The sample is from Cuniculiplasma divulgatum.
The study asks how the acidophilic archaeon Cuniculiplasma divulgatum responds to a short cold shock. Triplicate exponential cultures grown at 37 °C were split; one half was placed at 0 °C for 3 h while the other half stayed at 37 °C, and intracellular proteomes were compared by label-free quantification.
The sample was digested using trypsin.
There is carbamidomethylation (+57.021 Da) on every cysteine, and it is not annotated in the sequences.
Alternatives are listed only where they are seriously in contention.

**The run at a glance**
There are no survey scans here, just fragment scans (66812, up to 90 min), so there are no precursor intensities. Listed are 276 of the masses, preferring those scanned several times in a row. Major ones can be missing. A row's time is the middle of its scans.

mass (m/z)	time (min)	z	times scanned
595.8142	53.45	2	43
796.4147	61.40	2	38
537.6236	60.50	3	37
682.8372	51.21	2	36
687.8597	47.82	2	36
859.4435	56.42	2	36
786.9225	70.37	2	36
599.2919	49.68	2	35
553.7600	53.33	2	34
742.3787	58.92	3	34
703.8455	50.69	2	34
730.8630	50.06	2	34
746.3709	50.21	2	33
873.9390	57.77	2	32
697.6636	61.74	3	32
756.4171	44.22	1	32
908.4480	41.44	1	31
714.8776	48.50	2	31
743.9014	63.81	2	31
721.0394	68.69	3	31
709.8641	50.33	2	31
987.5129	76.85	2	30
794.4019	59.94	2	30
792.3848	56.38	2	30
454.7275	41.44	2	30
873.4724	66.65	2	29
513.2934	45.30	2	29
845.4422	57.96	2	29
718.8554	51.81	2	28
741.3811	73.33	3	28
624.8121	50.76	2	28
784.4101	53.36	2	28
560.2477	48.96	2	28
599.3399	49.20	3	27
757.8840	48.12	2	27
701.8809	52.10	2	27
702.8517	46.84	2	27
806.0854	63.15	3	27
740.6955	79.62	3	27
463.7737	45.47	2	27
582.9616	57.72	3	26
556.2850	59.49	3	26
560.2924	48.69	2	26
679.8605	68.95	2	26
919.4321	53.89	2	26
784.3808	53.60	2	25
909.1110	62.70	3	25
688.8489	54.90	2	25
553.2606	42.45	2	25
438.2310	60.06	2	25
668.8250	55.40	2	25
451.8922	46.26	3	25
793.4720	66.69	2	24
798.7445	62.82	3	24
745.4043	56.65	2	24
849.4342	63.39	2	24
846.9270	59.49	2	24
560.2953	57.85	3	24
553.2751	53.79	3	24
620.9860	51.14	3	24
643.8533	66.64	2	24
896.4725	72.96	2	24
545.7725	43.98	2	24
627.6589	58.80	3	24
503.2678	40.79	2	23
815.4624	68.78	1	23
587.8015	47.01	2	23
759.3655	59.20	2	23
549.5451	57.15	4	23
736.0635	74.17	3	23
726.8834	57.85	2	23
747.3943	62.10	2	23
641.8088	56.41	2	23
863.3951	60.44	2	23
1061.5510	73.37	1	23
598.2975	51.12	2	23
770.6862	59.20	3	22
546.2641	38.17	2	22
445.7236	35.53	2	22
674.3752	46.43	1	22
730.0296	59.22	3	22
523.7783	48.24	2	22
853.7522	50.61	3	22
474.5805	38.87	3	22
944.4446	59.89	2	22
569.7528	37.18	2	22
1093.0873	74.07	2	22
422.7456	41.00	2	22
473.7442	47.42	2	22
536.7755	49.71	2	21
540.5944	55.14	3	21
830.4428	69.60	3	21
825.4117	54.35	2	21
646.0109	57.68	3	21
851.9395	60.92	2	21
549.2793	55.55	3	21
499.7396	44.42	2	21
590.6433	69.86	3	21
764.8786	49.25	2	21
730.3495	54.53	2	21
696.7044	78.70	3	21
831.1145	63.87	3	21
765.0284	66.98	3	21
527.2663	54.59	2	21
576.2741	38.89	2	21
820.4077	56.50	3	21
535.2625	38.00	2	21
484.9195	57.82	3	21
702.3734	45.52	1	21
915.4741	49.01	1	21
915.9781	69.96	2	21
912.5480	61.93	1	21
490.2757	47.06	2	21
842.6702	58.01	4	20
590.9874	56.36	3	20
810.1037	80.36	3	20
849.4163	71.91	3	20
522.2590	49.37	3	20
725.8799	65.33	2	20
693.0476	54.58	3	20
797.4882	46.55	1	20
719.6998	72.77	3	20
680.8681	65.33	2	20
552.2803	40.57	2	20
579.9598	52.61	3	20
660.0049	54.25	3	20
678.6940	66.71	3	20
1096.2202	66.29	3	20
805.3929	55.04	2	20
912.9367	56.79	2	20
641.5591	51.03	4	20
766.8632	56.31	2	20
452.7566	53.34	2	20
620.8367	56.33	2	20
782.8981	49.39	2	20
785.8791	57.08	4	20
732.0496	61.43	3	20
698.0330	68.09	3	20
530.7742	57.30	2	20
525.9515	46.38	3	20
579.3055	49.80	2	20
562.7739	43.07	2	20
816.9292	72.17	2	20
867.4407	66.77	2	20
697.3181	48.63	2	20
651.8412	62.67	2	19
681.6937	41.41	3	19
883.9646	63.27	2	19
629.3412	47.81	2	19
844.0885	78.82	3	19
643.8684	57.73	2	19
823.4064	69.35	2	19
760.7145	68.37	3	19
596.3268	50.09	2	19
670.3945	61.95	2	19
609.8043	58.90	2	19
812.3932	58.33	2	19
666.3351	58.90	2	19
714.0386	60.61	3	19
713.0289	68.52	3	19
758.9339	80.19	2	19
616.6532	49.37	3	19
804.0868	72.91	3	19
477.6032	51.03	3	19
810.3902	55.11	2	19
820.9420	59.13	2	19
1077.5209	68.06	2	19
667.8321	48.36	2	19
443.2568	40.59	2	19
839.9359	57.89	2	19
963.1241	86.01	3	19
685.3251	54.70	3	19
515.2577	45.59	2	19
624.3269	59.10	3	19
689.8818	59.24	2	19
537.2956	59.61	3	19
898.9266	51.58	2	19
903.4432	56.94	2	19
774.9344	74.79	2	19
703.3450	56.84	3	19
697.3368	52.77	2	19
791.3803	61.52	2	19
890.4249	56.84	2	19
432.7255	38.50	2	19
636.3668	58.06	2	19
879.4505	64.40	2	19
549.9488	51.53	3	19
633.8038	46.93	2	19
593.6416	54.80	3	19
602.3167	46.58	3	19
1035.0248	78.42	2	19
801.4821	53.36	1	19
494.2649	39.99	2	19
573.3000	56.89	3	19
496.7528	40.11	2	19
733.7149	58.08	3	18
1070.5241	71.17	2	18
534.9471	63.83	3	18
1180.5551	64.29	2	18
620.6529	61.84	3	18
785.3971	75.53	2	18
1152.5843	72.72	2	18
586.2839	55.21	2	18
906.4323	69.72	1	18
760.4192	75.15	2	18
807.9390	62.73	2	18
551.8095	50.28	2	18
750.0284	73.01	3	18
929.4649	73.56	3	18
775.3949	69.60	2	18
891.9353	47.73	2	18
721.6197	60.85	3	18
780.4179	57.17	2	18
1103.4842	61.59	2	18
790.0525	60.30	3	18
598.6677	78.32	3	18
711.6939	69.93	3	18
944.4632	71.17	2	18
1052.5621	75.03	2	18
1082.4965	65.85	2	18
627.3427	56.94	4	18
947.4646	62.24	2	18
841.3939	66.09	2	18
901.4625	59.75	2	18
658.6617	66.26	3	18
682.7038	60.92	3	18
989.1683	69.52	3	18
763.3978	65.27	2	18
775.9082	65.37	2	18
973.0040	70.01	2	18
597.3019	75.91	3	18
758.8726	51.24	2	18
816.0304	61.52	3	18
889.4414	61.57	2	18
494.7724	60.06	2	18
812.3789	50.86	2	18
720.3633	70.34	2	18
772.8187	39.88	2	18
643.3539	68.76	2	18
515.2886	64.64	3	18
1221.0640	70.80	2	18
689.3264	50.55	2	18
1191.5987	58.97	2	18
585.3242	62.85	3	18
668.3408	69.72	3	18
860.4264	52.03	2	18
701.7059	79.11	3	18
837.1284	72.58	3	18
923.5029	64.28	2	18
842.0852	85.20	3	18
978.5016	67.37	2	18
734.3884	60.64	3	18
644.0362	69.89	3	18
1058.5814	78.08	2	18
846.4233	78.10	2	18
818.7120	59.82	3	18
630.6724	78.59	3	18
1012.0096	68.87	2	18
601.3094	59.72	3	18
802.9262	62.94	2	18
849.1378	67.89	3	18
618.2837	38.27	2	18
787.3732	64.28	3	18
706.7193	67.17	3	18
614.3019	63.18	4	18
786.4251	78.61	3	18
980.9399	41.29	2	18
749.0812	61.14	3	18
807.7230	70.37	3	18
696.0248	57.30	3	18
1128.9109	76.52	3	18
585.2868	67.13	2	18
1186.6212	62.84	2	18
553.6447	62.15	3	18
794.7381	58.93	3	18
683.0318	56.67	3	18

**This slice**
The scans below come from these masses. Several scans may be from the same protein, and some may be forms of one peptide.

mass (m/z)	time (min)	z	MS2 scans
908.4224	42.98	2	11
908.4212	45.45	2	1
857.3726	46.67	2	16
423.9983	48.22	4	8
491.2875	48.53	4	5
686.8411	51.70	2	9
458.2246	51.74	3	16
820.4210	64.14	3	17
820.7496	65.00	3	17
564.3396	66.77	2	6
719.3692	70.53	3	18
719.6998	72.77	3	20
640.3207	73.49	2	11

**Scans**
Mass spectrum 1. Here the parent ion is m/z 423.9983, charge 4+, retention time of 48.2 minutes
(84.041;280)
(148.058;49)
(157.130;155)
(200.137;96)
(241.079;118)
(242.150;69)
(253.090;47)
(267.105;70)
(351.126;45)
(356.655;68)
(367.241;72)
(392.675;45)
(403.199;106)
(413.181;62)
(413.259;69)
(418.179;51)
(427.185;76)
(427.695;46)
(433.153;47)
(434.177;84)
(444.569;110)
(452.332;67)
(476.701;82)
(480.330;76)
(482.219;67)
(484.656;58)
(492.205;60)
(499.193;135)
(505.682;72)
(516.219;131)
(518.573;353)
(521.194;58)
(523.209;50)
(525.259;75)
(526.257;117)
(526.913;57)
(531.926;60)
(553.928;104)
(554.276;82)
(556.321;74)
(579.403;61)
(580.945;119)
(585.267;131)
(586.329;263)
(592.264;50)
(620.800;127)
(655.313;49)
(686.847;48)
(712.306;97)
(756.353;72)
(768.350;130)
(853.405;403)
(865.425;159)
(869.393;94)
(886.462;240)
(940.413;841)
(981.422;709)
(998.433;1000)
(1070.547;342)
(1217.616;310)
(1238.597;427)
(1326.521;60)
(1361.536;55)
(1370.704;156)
Peptide candidates:
- RPLIVVEDGKPNISR - highly likely, 90%
Assignments: b3+ at 367.24, a4+ at 452.33, b4+ at 480.33, b5+ at 579.40, y5+ at 586.33, y8+ at 886.46

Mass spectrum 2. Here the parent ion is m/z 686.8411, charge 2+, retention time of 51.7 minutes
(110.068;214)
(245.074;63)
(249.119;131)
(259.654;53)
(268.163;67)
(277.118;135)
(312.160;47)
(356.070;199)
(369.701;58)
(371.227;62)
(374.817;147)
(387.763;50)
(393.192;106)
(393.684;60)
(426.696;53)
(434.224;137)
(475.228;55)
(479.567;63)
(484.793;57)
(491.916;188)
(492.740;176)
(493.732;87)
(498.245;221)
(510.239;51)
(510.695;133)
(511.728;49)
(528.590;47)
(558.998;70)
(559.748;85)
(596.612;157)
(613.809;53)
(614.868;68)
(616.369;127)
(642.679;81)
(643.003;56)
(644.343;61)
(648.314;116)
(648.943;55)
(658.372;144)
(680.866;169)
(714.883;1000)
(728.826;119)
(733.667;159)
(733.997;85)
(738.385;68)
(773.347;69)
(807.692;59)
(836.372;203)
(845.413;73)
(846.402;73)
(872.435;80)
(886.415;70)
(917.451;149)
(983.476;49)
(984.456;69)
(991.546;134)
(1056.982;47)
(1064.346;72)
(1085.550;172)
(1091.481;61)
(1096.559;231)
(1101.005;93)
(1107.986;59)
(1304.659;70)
Peptide candidates:
- FEIPTHDVMGAR - highly likely, 90%
Assignments: a2+ at 249.12, b2+ at 277.12, y7++ at 393.19, y4+ at 434.22, y6+ at 648.31, y8+ at 886.42, y9+ at 983.48, y10+ at 1096.56

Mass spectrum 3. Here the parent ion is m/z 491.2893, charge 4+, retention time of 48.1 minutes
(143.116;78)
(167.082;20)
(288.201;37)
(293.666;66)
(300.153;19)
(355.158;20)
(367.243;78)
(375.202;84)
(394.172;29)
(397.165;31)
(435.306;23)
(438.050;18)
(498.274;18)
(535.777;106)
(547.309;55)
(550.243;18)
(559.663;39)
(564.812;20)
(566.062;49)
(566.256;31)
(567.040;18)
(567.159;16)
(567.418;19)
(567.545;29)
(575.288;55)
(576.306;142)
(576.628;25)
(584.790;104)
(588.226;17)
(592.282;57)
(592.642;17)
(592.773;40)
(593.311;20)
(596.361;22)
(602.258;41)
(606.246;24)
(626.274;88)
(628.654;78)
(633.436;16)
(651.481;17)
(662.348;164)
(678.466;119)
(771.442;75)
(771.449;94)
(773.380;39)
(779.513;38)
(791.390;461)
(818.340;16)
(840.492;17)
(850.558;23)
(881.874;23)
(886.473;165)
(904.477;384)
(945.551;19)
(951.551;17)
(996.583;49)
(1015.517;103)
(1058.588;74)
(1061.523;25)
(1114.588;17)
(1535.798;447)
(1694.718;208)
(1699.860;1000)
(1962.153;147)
Peptide candidates:
- IRRPLIVVEDGKPNISR - highly likely, 90%
Assignments: y5++ at 293.67, b10++ at 596.36, y7+ at 771.45, y8+ at 886.47, y9+ at 1015.52, y10+ at 1114.59, precursor+ at 1962.15

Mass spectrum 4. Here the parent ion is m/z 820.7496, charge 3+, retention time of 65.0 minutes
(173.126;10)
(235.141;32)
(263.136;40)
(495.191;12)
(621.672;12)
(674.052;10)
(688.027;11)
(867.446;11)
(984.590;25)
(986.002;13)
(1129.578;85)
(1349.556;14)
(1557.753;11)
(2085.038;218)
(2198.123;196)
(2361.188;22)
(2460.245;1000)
Peptide candidates: no peptide assigned

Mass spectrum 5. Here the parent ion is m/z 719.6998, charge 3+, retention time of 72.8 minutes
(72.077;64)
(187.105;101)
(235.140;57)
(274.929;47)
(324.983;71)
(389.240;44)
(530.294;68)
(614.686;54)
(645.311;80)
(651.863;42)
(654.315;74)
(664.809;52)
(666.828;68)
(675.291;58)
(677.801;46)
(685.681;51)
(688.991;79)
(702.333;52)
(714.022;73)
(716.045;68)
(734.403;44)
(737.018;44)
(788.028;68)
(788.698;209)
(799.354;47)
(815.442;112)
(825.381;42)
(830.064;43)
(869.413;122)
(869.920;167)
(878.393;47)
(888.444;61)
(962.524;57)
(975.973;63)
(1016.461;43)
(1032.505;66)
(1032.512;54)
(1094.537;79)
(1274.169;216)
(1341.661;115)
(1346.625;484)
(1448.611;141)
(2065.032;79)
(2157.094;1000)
Peptide candidates:
- IHPPN[Deamidated]GVVFTEDAINYLEK - more likely than not, 65%
Assignments: y3+ at 389.24, b12-H2O++ at 645.31, b12++ at 654.32, precursor-NH3+++ at 714.02, b8+ at 815.44, y9+ at 1094.54, precursor+ at 2157.09

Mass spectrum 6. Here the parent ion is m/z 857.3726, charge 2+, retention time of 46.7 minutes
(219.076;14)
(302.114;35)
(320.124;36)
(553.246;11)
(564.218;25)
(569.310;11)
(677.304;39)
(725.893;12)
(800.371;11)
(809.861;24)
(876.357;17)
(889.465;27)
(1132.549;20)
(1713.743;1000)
Peptide candidates:
- YDDSTNEVIINCDR - highly likely, 90%
Assignments: y4+ at 564.22, y5+ at 677.30, y7+ at 889.47, y9+ at 1132.55, precursor+ at 1713.74

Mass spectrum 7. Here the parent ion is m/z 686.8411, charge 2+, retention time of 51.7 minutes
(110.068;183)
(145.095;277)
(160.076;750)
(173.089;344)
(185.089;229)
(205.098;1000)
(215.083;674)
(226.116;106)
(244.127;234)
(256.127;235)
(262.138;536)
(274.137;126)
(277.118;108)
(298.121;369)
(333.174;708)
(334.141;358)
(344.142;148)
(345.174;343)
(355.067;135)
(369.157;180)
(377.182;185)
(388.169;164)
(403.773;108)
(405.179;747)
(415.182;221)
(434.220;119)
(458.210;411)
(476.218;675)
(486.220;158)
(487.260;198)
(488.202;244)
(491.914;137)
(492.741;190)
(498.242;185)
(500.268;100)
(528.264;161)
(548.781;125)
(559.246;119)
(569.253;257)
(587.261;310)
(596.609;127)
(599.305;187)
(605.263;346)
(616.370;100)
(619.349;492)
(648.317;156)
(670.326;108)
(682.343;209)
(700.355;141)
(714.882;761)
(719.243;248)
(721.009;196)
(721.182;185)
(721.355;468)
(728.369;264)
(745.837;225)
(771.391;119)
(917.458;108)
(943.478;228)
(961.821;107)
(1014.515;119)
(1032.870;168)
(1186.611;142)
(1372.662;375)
The same precursor as scan 2 and at about the same time. The peaks in common include that scan's b2+, y4+ and y6+.
Peptide candidates:
- FEIPTHDVMGAR - highly likely, 90%
Assignments: b2+ at 277.12, y4+ at 434.22, b4+ at 487.26, y10++ at 548.78, y6+ at 648.32

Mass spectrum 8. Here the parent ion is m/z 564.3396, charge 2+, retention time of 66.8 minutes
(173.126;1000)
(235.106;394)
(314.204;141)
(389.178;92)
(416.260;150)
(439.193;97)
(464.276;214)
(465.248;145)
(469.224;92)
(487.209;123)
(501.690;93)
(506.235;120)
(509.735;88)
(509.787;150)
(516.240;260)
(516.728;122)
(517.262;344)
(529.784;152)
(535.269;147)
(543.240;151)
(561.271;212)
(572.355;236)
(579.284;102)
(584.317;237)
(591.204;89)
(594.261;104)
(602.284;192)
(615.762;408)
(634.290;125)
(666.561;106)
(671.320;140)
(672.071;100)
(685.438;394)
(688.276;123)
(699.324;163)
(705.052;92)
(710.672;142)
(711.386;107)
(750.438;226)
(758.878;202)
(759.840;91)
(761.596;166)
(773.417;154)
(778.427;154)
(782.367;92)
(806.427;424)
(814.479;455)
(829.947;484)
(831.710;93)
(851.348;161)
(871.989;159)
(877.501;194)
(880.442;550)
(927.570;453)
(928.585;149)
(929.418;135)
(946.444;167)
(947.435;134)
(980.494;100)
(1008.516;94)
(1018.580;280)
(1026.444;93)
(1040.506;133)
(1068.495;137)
Peptide candidates:
- SLLELNLGIR - highly likely, 90%
Assignments: a2+ at 173.13, b3+ at 314.20, y8++ at 464.28, y5+ at 572.36, y6+ at 685.44, y7+ at 814.48, y8+ at 927.57

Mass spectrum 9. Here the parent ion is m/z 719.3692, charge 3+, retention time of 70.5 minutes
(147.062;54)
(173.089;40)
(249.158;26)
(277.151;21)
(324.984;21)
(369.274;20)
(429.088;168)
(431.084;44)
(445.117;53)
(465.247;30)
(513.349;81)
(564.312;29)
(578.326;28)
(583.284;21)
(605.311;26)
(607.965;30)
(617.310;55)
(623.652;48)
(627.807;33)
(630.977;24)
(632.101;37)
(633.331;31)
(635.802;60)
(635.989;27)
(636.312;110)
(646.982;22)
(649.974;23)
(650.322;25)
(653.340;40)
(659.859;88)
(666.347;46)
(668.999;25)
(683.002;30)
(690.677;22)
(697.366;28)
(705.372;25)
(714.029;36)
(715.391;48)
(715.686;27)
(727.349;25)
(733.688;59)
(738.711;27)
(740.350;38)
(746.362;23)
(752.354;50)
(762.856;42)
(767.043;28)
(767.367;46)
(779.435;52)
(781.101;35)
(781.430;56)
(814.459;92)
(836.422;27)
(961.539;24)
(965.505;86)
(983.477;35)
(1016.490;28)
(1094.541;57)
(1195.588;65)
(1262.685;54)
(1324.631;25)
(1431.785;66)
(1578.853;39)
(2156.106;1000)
Peptide candidates:
- IHPPNGVVFTEDAINYLEK - highly likely, 90%
Assignments: y17+++ at 635.99, y5+ at 666.35, b7+ at 715.39, y6+ at 779.44, b8+ at 814.46, y8+ at 965.51, y9+ at 1094.54, y10+ at 1195.59, precursor+ at 2156.11

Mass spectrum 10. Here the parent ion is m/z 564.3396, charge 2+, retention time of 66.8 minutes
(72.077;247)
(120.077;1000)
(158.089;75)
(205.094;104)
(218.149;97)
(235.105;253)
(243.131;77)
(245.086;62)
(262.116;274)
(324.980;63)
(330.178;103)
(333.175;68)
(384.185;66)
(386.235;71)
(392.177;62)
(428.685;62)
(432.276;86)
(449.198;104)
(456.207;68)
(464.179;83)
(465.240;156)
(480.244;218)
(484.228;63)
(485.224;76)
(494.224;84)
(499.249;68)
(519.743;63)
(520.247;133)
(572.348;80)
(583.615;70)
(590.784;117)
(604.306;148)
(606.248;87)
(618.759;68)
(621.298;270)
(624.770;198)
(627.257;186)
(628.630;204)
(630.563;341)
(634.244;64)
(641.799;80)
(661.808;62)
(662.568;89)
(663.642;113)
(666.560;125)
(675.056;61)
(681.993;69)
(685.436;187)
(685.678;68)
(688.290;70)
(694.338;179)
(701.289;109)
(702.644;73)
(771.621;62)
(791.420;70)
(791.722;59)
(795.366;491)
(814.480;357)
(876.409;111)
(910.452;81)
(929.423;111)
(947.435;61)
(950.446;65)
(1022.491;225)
Same precursor as scan 8 and at about the same time. Recurring here: scan 8's y5+, y6+ and y7+.
Peptide candidates:
- SLLELNLGIR - highly likely, 90%
Assignments: y5+ at 572.35, y6+ at 685.44, y7+ at 814.48

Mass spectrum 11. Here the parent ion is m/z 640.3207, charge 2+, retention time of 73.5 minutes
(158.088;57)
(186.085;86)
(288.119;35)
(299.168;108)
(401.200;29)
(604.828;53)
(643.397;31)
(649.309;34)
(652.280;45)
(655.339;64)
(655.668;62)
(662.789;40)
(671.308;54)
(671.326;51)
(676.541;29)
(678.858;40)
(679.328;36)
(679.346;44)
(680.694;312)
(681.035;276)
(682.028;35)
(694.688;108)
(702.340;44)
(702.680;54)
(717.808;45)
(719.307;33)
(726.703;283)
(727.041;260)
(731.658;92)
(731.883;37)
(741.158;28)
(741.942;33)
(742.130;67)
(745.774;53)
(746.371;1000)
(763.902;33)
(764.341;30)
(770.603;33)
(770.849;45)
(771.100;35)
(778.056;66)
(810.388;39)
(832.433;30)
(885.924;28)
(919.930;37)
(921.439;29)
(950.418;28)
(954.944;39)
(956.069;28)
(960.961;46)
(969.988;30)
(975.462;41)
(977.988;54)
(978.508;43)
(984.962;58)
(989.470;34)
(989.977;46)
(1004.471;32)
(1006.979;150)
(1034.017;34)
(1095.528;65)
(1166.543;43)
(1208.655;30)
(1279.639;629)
Peptide candidates:
- LAGDLMDELFR - highly likely, 90%
Assignments: y5+ at 679.35, y6+ at 810.39, y9+ at 1095.53, y10+ at 1166.54, precursor+ at 1279.64

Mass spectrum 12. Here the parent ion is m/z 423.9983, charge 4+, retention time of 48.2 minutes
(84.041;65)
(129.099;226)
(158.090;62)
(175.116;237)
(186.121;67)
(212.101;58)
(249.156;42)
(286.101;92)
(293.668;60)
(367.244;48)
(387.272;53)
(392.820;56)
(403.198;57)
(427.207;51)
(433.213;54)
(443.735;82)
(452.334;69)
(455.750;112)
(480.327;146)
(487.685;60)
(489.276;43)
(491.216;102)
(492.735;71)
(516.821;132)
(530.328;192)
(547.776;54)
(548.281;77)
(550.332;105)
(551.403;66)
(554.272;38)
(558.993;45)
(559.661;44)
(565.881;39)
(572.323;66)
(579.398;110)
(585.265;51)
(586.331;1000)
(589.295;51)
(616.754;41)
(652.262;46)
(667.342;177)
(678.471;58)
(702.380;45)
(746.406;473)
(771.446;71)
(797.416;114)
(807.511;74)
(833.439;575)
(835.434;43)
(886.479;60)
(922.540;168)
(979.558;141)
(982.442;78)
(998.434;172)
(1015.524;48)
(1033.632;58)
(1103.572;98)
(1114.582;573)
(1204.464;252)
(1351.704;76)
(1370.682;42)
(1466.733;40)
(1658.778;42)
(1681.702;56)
The same precursor as scan 1 and at about the same time. The peaks in common include scan 1's b3+, b4+, b5+, y5+ and y8+.
Peptide candidates:
- RPLIVVEDGKPNISR - almost certain, 99%
Assignments: y1-NH3+ at 158.09, y1+ at 175.12, y5++ at 293.67, b3+ at 367.24, y8++ at 443.74, a4+ at 452.33, b4+ at 480.33, y4+ at 489.28, a5+ at 551.40, b5+ at 579.40, y5+ at 586.33, b6+ at 678.47, y7+ at 771.45, b7+ at 807.51, y8+ at 886.48, b8+ at 922.54, b9+ at 979.56, y9+ at 1015.52, y10+ at 1114.58

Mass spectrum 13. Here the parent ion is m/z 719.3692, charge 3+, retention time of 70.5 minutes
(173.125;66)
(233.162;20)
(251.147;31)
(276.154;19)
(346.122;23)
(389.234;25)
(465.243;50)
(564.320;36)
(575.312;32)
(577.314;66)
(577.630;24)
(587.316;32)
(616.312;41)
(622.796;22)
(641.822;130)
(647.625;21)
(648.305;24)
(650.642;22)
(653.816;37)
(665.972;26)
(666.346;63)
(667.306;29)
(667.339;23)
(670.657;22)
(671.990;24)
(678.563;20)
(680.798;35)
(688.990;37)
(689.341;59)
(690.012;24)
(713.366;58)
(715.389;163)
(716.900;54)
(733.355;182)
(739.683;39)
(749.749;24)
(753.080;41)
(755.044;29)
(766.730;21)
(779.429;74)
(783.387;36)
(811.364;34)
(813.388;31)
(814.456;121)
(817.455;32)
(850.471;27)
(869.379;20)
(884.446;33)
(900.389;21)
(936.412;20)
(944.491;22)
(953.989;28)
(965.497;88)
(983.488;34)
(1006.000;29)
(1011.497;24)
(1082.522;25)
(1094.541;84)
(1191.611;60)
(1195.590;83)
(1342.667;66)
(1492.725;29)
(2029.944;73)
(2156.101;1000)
Same precursor as scan 9 and at about the same time. The peaks in common include that scan's b7+, b8+, y5+, y6+, y8+, y9+ and y10+.
Peptide candidates:
- IHPPNGVVFTEDAINYLEK - almost certain, 99%
Assignments: b2+ at 251.15, y2+ at 276.15, internal TED at 346.12, y3+ at 389.23, internal PPNGV at 465.24, b11-H2O++ at 587.32, b6+ at 616.31, b12++ at 653.82, y5+ at 666.35, b13++ at 689.34, precursor-H2O+++ at 713.37, b7+ at 715.39, y6+ at 779.43, b8+ at 814.46, y7+ at 850.47, b16++ at 884.45, b9-NH3+ at 944.49, y8+ at 965.50, y9+ at 1094.54, b11+ at 1191.61, y10+ at 1195.59, y11+ at 1342.67, precursor+ at 2156.10

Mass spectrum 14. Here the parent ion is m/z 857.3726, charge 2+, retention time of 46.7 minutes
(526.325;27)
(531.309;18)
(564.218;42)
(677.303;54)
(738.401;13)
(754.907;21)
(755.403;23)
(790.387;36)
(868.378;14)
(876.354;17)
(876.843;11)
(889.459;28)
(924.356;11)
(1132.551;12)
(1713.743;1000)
Same precursor as scan 6 and at about the same time. Recurring here: that scan's y4+, y5+, y7+ and y9+.
Peptide candidates:
- YDDSTNEVIINCDR - highly likely, 90%
Assignments: y4+ at 564.22, y5+ at 677.30, y6+ at 790.39, y7+ at 889.46, b8+ at 924.36, y9+ at 1132.55, precursor+ at 1713.74

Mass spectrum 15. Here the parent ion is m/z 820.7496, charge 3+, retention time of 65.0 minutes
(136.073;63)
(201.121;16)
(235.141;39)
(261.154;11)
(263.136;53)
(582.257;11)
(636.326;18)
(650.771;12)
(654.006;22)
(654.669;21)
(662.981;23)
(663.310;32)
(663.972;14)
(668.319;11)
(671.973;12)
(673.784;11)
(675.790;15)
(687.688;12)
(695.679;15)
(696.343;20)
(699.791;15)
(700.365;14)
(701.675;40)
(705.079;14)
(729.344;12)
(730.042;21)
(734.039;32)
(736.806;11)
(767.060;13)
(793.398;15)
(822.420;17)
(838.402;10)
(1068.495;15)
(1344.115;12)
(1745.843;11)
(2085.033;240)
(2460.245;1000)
Peptide candidates:
- VYIN[Deamidated]GDLVGYHEDPIGLTNTIR - about even, 40%
Assignments: a2+ at 235.14, b2+ at 263.14, b6+ at 663.31, y19+++ at 695.68, y14++ at 793.40, y19+ at 2085.03, precursor+ at 2460.25

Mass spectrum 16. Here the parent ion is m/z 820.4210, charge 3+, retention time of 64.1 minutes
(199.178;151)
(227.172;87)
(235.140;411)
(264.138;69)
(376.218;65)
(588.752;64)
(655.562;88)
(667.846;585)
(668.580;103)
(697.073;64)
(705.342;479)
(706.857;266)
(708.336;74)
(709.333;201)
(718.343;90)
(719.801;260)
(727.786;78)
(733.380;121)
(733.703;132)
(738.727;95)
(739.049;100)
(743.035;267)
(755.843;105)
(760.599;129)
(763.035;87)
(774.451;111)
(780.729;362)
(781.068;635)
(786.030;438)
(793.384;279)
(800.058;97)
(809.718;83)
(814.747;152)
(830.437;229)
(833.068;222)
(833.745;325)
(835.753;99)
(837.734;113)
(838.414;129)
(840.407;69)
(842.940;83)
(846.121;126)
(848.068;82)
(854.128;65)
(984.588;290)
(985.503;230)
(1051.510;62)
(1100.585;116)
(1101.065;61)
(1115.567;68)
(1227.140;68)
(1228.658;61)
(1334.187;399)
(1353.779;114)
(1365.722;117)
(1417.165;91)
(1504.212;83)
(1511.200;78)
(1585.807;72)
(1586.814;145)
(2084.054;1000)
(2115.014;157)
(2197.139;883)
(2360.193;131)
Peptide candidates:
- VYINGDLVGYHEDPIGLTNTIR - highly likely, 90%
Assignments: y7+ at 774.45, precursor-NH3+++ at 814.75, y15++ at 842.94, y9+ at 984.59, y18++ at 985.50, y11+ at 1228.66, y12+ at 1365.72, y14+ at 1585.81, y19+ at 2084.05, y20+ at 2197.14, y21+ at 2360.19

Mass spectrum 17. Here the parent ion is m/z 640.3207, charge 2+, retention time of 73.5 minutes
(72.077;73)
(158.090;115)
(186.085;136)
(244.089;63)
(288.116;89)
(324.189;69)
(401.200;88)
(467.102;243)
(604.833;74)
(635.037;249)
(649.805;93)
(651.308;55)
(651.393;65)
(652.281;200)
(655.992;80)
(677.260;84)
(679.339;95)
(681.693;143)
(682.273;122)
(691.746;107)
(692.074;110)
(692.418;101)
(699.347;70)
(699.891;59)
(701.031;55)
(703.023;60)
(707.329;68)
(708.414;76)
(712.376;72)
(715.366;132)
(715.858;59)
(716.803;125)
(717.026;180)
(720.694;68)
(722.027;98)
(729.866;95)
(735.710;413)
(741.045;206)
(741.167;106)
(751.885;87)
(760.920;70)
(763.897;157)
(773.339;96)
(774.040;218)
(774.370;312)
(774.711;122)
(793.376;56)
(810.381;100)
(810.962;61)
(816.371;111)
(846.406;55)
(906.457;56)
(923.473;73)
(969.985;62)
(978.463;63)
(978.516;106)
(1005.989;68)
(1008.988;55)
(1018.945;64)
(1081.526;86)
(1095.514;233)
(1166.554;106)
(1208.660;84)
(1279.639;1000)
Same precursor as scan 11 and at about the same time. Shared peaks include scan 11's y5+, y6+, y9+ and y10+.
Peptide candidates:
- LAGDLMDELFR - highly likely, 90%
Assignments: y1-NH3+ at 158.09, y5+ at 679.34, y6+ at 810.38, y7+ at 923.47, y9+ at 1095.51, y10+ at 1166.55, precursor+ at 1279.64

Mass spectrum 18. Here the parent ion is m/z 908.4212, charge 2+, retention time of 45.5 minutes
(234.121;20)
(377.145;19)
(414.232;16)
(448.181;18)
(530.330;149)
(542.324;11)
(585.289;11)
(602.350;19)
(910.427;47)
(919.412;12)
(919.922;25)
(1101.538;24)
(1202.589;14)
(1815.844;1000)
Peptide candidates:
- ICPNETPEGQNCGLVK - about even, 60%
Assignments: y10+ at 1101.54, y11+ at 1202.59, precursor+ at 1815.84

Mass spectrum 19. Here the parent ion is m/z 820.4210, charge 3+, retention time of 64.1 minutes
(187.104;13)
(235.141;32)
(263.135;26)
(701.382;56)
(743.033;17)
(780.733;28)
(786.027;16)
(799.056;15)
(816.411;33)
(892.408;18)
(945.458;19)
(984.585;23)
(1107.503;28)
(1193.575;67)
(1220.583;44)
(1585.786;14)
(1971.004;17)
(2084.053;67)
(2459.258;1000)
Same precursor as scan 16 and at about the same time. Recurring here: that scan's y9+, y14+ and y19+.
Peptide candidates:
- VYINGDLVGYHEDPIGLTNTIR - about even, 60%
Assignments: a2+ at 235.14, b2+ at 263.14, y9+ at 984.59, y14+ at 1585.79, y19+ at 2084.05, precursor+ at 2459.26

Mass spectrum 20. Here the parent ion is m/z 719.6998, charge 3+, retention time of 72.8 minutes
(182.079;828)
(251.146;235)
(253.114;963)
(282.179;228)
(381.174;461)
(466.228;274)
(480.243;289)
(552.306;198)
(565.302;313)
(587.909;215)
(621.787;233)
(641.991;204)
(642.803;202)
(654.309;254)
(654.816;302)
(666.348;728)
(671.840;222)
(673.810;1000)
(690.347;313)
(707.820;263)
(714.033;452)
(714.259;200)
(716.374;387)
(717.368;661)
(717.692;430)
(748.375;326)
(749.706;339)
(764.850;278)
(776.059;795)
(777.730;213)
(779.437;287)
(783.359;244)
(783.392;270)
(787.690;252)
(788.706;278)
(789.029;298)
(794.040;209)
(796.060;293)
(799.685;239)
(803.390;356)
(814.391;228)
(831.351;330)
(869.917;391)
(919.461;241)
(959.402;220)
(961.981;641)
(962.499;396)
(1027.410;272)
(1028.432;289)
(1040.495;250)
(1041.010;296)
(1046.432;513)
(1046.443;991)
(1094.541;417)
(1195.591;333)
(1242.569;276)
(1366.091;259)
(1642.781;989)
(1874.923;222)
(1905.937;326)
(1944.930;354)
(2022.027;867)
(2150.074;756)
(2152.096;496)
Against scan 9, the neutral mass is about 0.99 Da heavier. Shared peaks include that scan's y5+, y6+, y9+ and y10+. Moved by the same mass: that scan's b7+ to 716.37.
Peptide candidates:
- IHPPN[Deamidated]GVVFTEDAINYLEK - highly likely, 90%
Assignments: b2+ at 251.15, y4+ at 552.31, b12++ at 654.31, b12++ isotope at 654.82, y5+ at 666.35, y11++ at 671.84, precursor-NH3+++ at 714.03, b7+ at 716.37, y6+ at 779.44, b15++ at 803.39, b9+ at 962.50, y9+ at 1094.54, y10+ at 1195.59

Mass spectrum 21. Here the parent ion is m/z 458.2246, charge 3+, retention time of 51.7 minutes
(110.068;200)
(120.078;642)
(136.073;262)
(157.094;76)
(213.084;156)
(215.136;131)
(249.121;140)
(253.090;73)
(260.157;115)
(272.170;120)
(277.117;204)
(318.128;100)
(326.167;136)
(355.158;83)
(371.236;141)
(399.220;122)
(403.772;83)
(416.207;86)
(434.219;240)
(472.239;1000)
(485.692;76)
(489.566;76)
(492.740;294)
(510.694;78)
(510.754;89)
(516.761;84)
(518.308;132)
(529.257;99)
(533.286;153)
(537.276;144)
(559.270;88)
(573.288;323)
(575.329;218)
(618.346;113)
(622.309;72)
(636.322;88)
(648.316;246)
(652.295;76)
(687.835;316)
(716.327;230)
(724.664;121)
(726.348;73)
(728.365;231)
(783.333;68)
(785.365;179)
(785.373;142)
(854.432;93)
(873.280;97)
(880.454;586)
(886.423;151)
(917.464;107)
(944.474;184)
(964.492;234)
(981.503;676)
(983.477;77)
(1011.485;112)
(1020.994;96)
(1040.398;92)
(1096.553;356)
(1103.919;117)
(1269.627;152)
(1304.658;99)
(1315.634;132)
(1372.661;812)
Same neutral mass as scan 2, in a different charge state and at about the same time. Shared peaks include that scan's b2+, y4+, y6+, y8+, y9+ and y10+.
Peptide candidates:
- FEIPTHDVMGAR - almost certain, 99%
Assignments: F immonium at 120.08, a2+ at 249.12, b2+ at 277.12, y4-H2O+ at 416.21, y4+ at 434.22, y5+ at 533.29, y6+ at 648.32, y7+ at 785.37, y8+ at 886.42, y9+ at 983.48, y10+ at 1096.55, precursor+ at 1372.66

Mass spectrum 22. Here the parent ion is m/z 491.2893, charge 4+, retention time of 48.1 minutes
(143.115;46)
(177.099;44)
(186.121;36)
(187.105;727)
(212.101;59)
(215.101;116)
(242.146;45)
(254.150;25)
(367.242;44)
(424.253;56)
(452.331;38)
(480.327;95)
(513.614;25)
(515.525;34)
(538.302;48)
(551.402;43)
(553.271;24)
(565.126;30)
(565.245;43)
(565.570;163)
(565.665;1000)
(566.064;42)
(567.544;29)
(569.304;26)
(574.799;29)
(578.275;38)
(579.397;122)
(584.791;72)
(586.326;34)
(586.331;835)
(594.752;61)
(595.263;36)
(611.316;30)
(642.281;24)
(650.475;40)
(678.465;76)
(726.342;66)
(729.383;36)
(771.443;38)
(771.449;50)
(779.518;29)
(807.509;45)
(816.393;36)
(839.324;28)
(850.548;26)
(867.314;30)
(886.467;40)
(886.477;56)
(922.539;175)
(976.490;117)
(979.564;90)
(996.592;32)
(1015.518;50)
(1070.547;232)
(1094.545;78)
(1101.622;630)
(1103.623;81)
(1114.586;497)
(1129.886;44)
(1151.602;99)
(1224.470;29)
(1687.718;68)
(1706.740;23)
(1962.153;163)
The same precursor as scan 3 and at about the same time. Recurring here: scan 3's y7+, y8+, y9+ and y10+.
Peptide candidates:
- IRRPLIVVEDGKPNISR - highly likely, 90%
Assignments: internal RPLI at 480.33, y5-NH3+ at 569.30, y5+ at 586.33, y7+ at 771.45, y8+ at 886.48, y9+ at 1015.52, y10+ at 1114.59, precursor+ at 1962.15

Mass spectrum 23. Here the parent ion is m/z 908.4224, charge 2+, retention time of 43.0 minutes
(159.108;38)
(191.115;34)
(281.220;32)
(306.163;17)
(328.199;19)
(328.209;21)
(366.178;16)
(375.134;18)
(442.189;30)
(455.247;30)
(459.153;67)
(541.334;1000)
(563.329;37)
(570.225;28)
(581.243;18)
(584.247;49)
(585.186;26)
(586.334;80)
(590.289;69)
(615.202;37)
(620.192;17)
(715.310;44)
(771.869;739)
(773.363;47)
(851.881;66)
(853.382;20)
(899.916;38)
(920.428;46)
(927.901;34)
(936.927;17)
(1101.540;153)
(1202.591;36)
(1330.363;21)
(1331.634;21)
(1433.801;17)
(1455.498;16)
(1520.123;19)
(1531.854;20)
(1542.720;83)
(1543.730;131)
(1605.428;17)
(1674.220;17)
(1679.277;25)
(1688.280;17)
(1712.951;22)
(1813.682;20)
Peptide candidates:
- ICPNETPEGQNCGLVK - highly likely, 90%
Assignments: b6+ at 715.31, y14++ at 771.87, y15++ at 851.88, precursor-NH3++ at 899.92, y10+ at 1101.54, y11+ at 1202.59, y12+ at 1331.63, y14+ at 1542.72, y14+ isotope at 1543.73

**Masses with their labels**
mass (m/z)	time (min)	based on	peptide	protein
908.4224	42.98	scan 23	ICPNETPEGQNCGLVK	DNA-directed RNA polymerase subunit beta (A0A1N5VUX4)
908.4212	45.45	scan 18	ICPNETPEGQNCGLVK (uncertain)	DNA-directed RNA polymerase subunit beta (A0A1N5VUX4), if the peptide is right
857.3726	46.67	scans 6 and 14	YDDSTNEVIINCDR	DNA-directed RNA polymerase subunit beta (A0A1N5VUX4)
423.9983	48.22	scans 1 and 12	RPLIVVEDGKPNISR	DNA-directed RNA polymerase subunit beta (A0A1N5VUX4)
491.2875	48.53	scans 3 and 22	IRRPLIVVEDGKPNISR	DNA-directed RNA polymerase subunit beta (A0A1N5VUX4)
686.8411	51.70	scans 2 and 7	FEIPTHDVMGAR	DNA-directed RNA polymerase subunit beta (A0A1N5VUX4)
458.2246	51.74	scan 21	FEIPTHDVMGAR	DNA-directed RNA polymerase subunit beta (A0A1N5VUX4)
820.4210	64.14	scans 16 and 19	VYINGDLVGYHEDPIGLTNTIR	DNA-directed RNA polymerase subunit beta (A0A1N5VUX4)
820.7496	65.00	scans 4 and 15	VYIN[Deamidated]GDLVGYHEDPIGLTNTIR (only a guess)	DNA-directed RNA polymerase subunit beta (A0A1N5VUX4), if the peptide is right
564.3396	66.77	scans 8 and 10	SLLELNLGIR	DNA-directed RNA polymerase subunit beta (A0A1N5VUX4)
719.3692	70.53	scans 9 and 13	IHPPNGVVFTEDAINYLEK	DNA-directed RNA polymerase subunit beta (A0A1N5VUX4)
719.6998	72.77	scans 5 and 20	IHPPN[Deamidated]GVVFTEDAINYLEK	DNA-directed RNA polymerase subunit beta (A0A1N5VUX4)
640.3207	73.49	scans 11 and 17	LAGDLMDELFR	DNA-directed RNA polymerase subunit beta (A0A1N5VUX4)

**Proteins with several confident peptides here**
- Scans 1, 2, 3, 6, 7, 8, 9, 10, 11, 12, 13, 14, 16, 17, 20, 21, 22 and 23: 9 peptides of DNA-directed RNA polymerase subunit beta (CSP5_1522, A0A1N5VUX4). These scans cover residues 307-325, 372-381, 396-406, 504-519, 558-579, 595-608, 611-627 and 852-863 of its 1200 residues. Scans 5, 15, 18 and 19 may belong here too.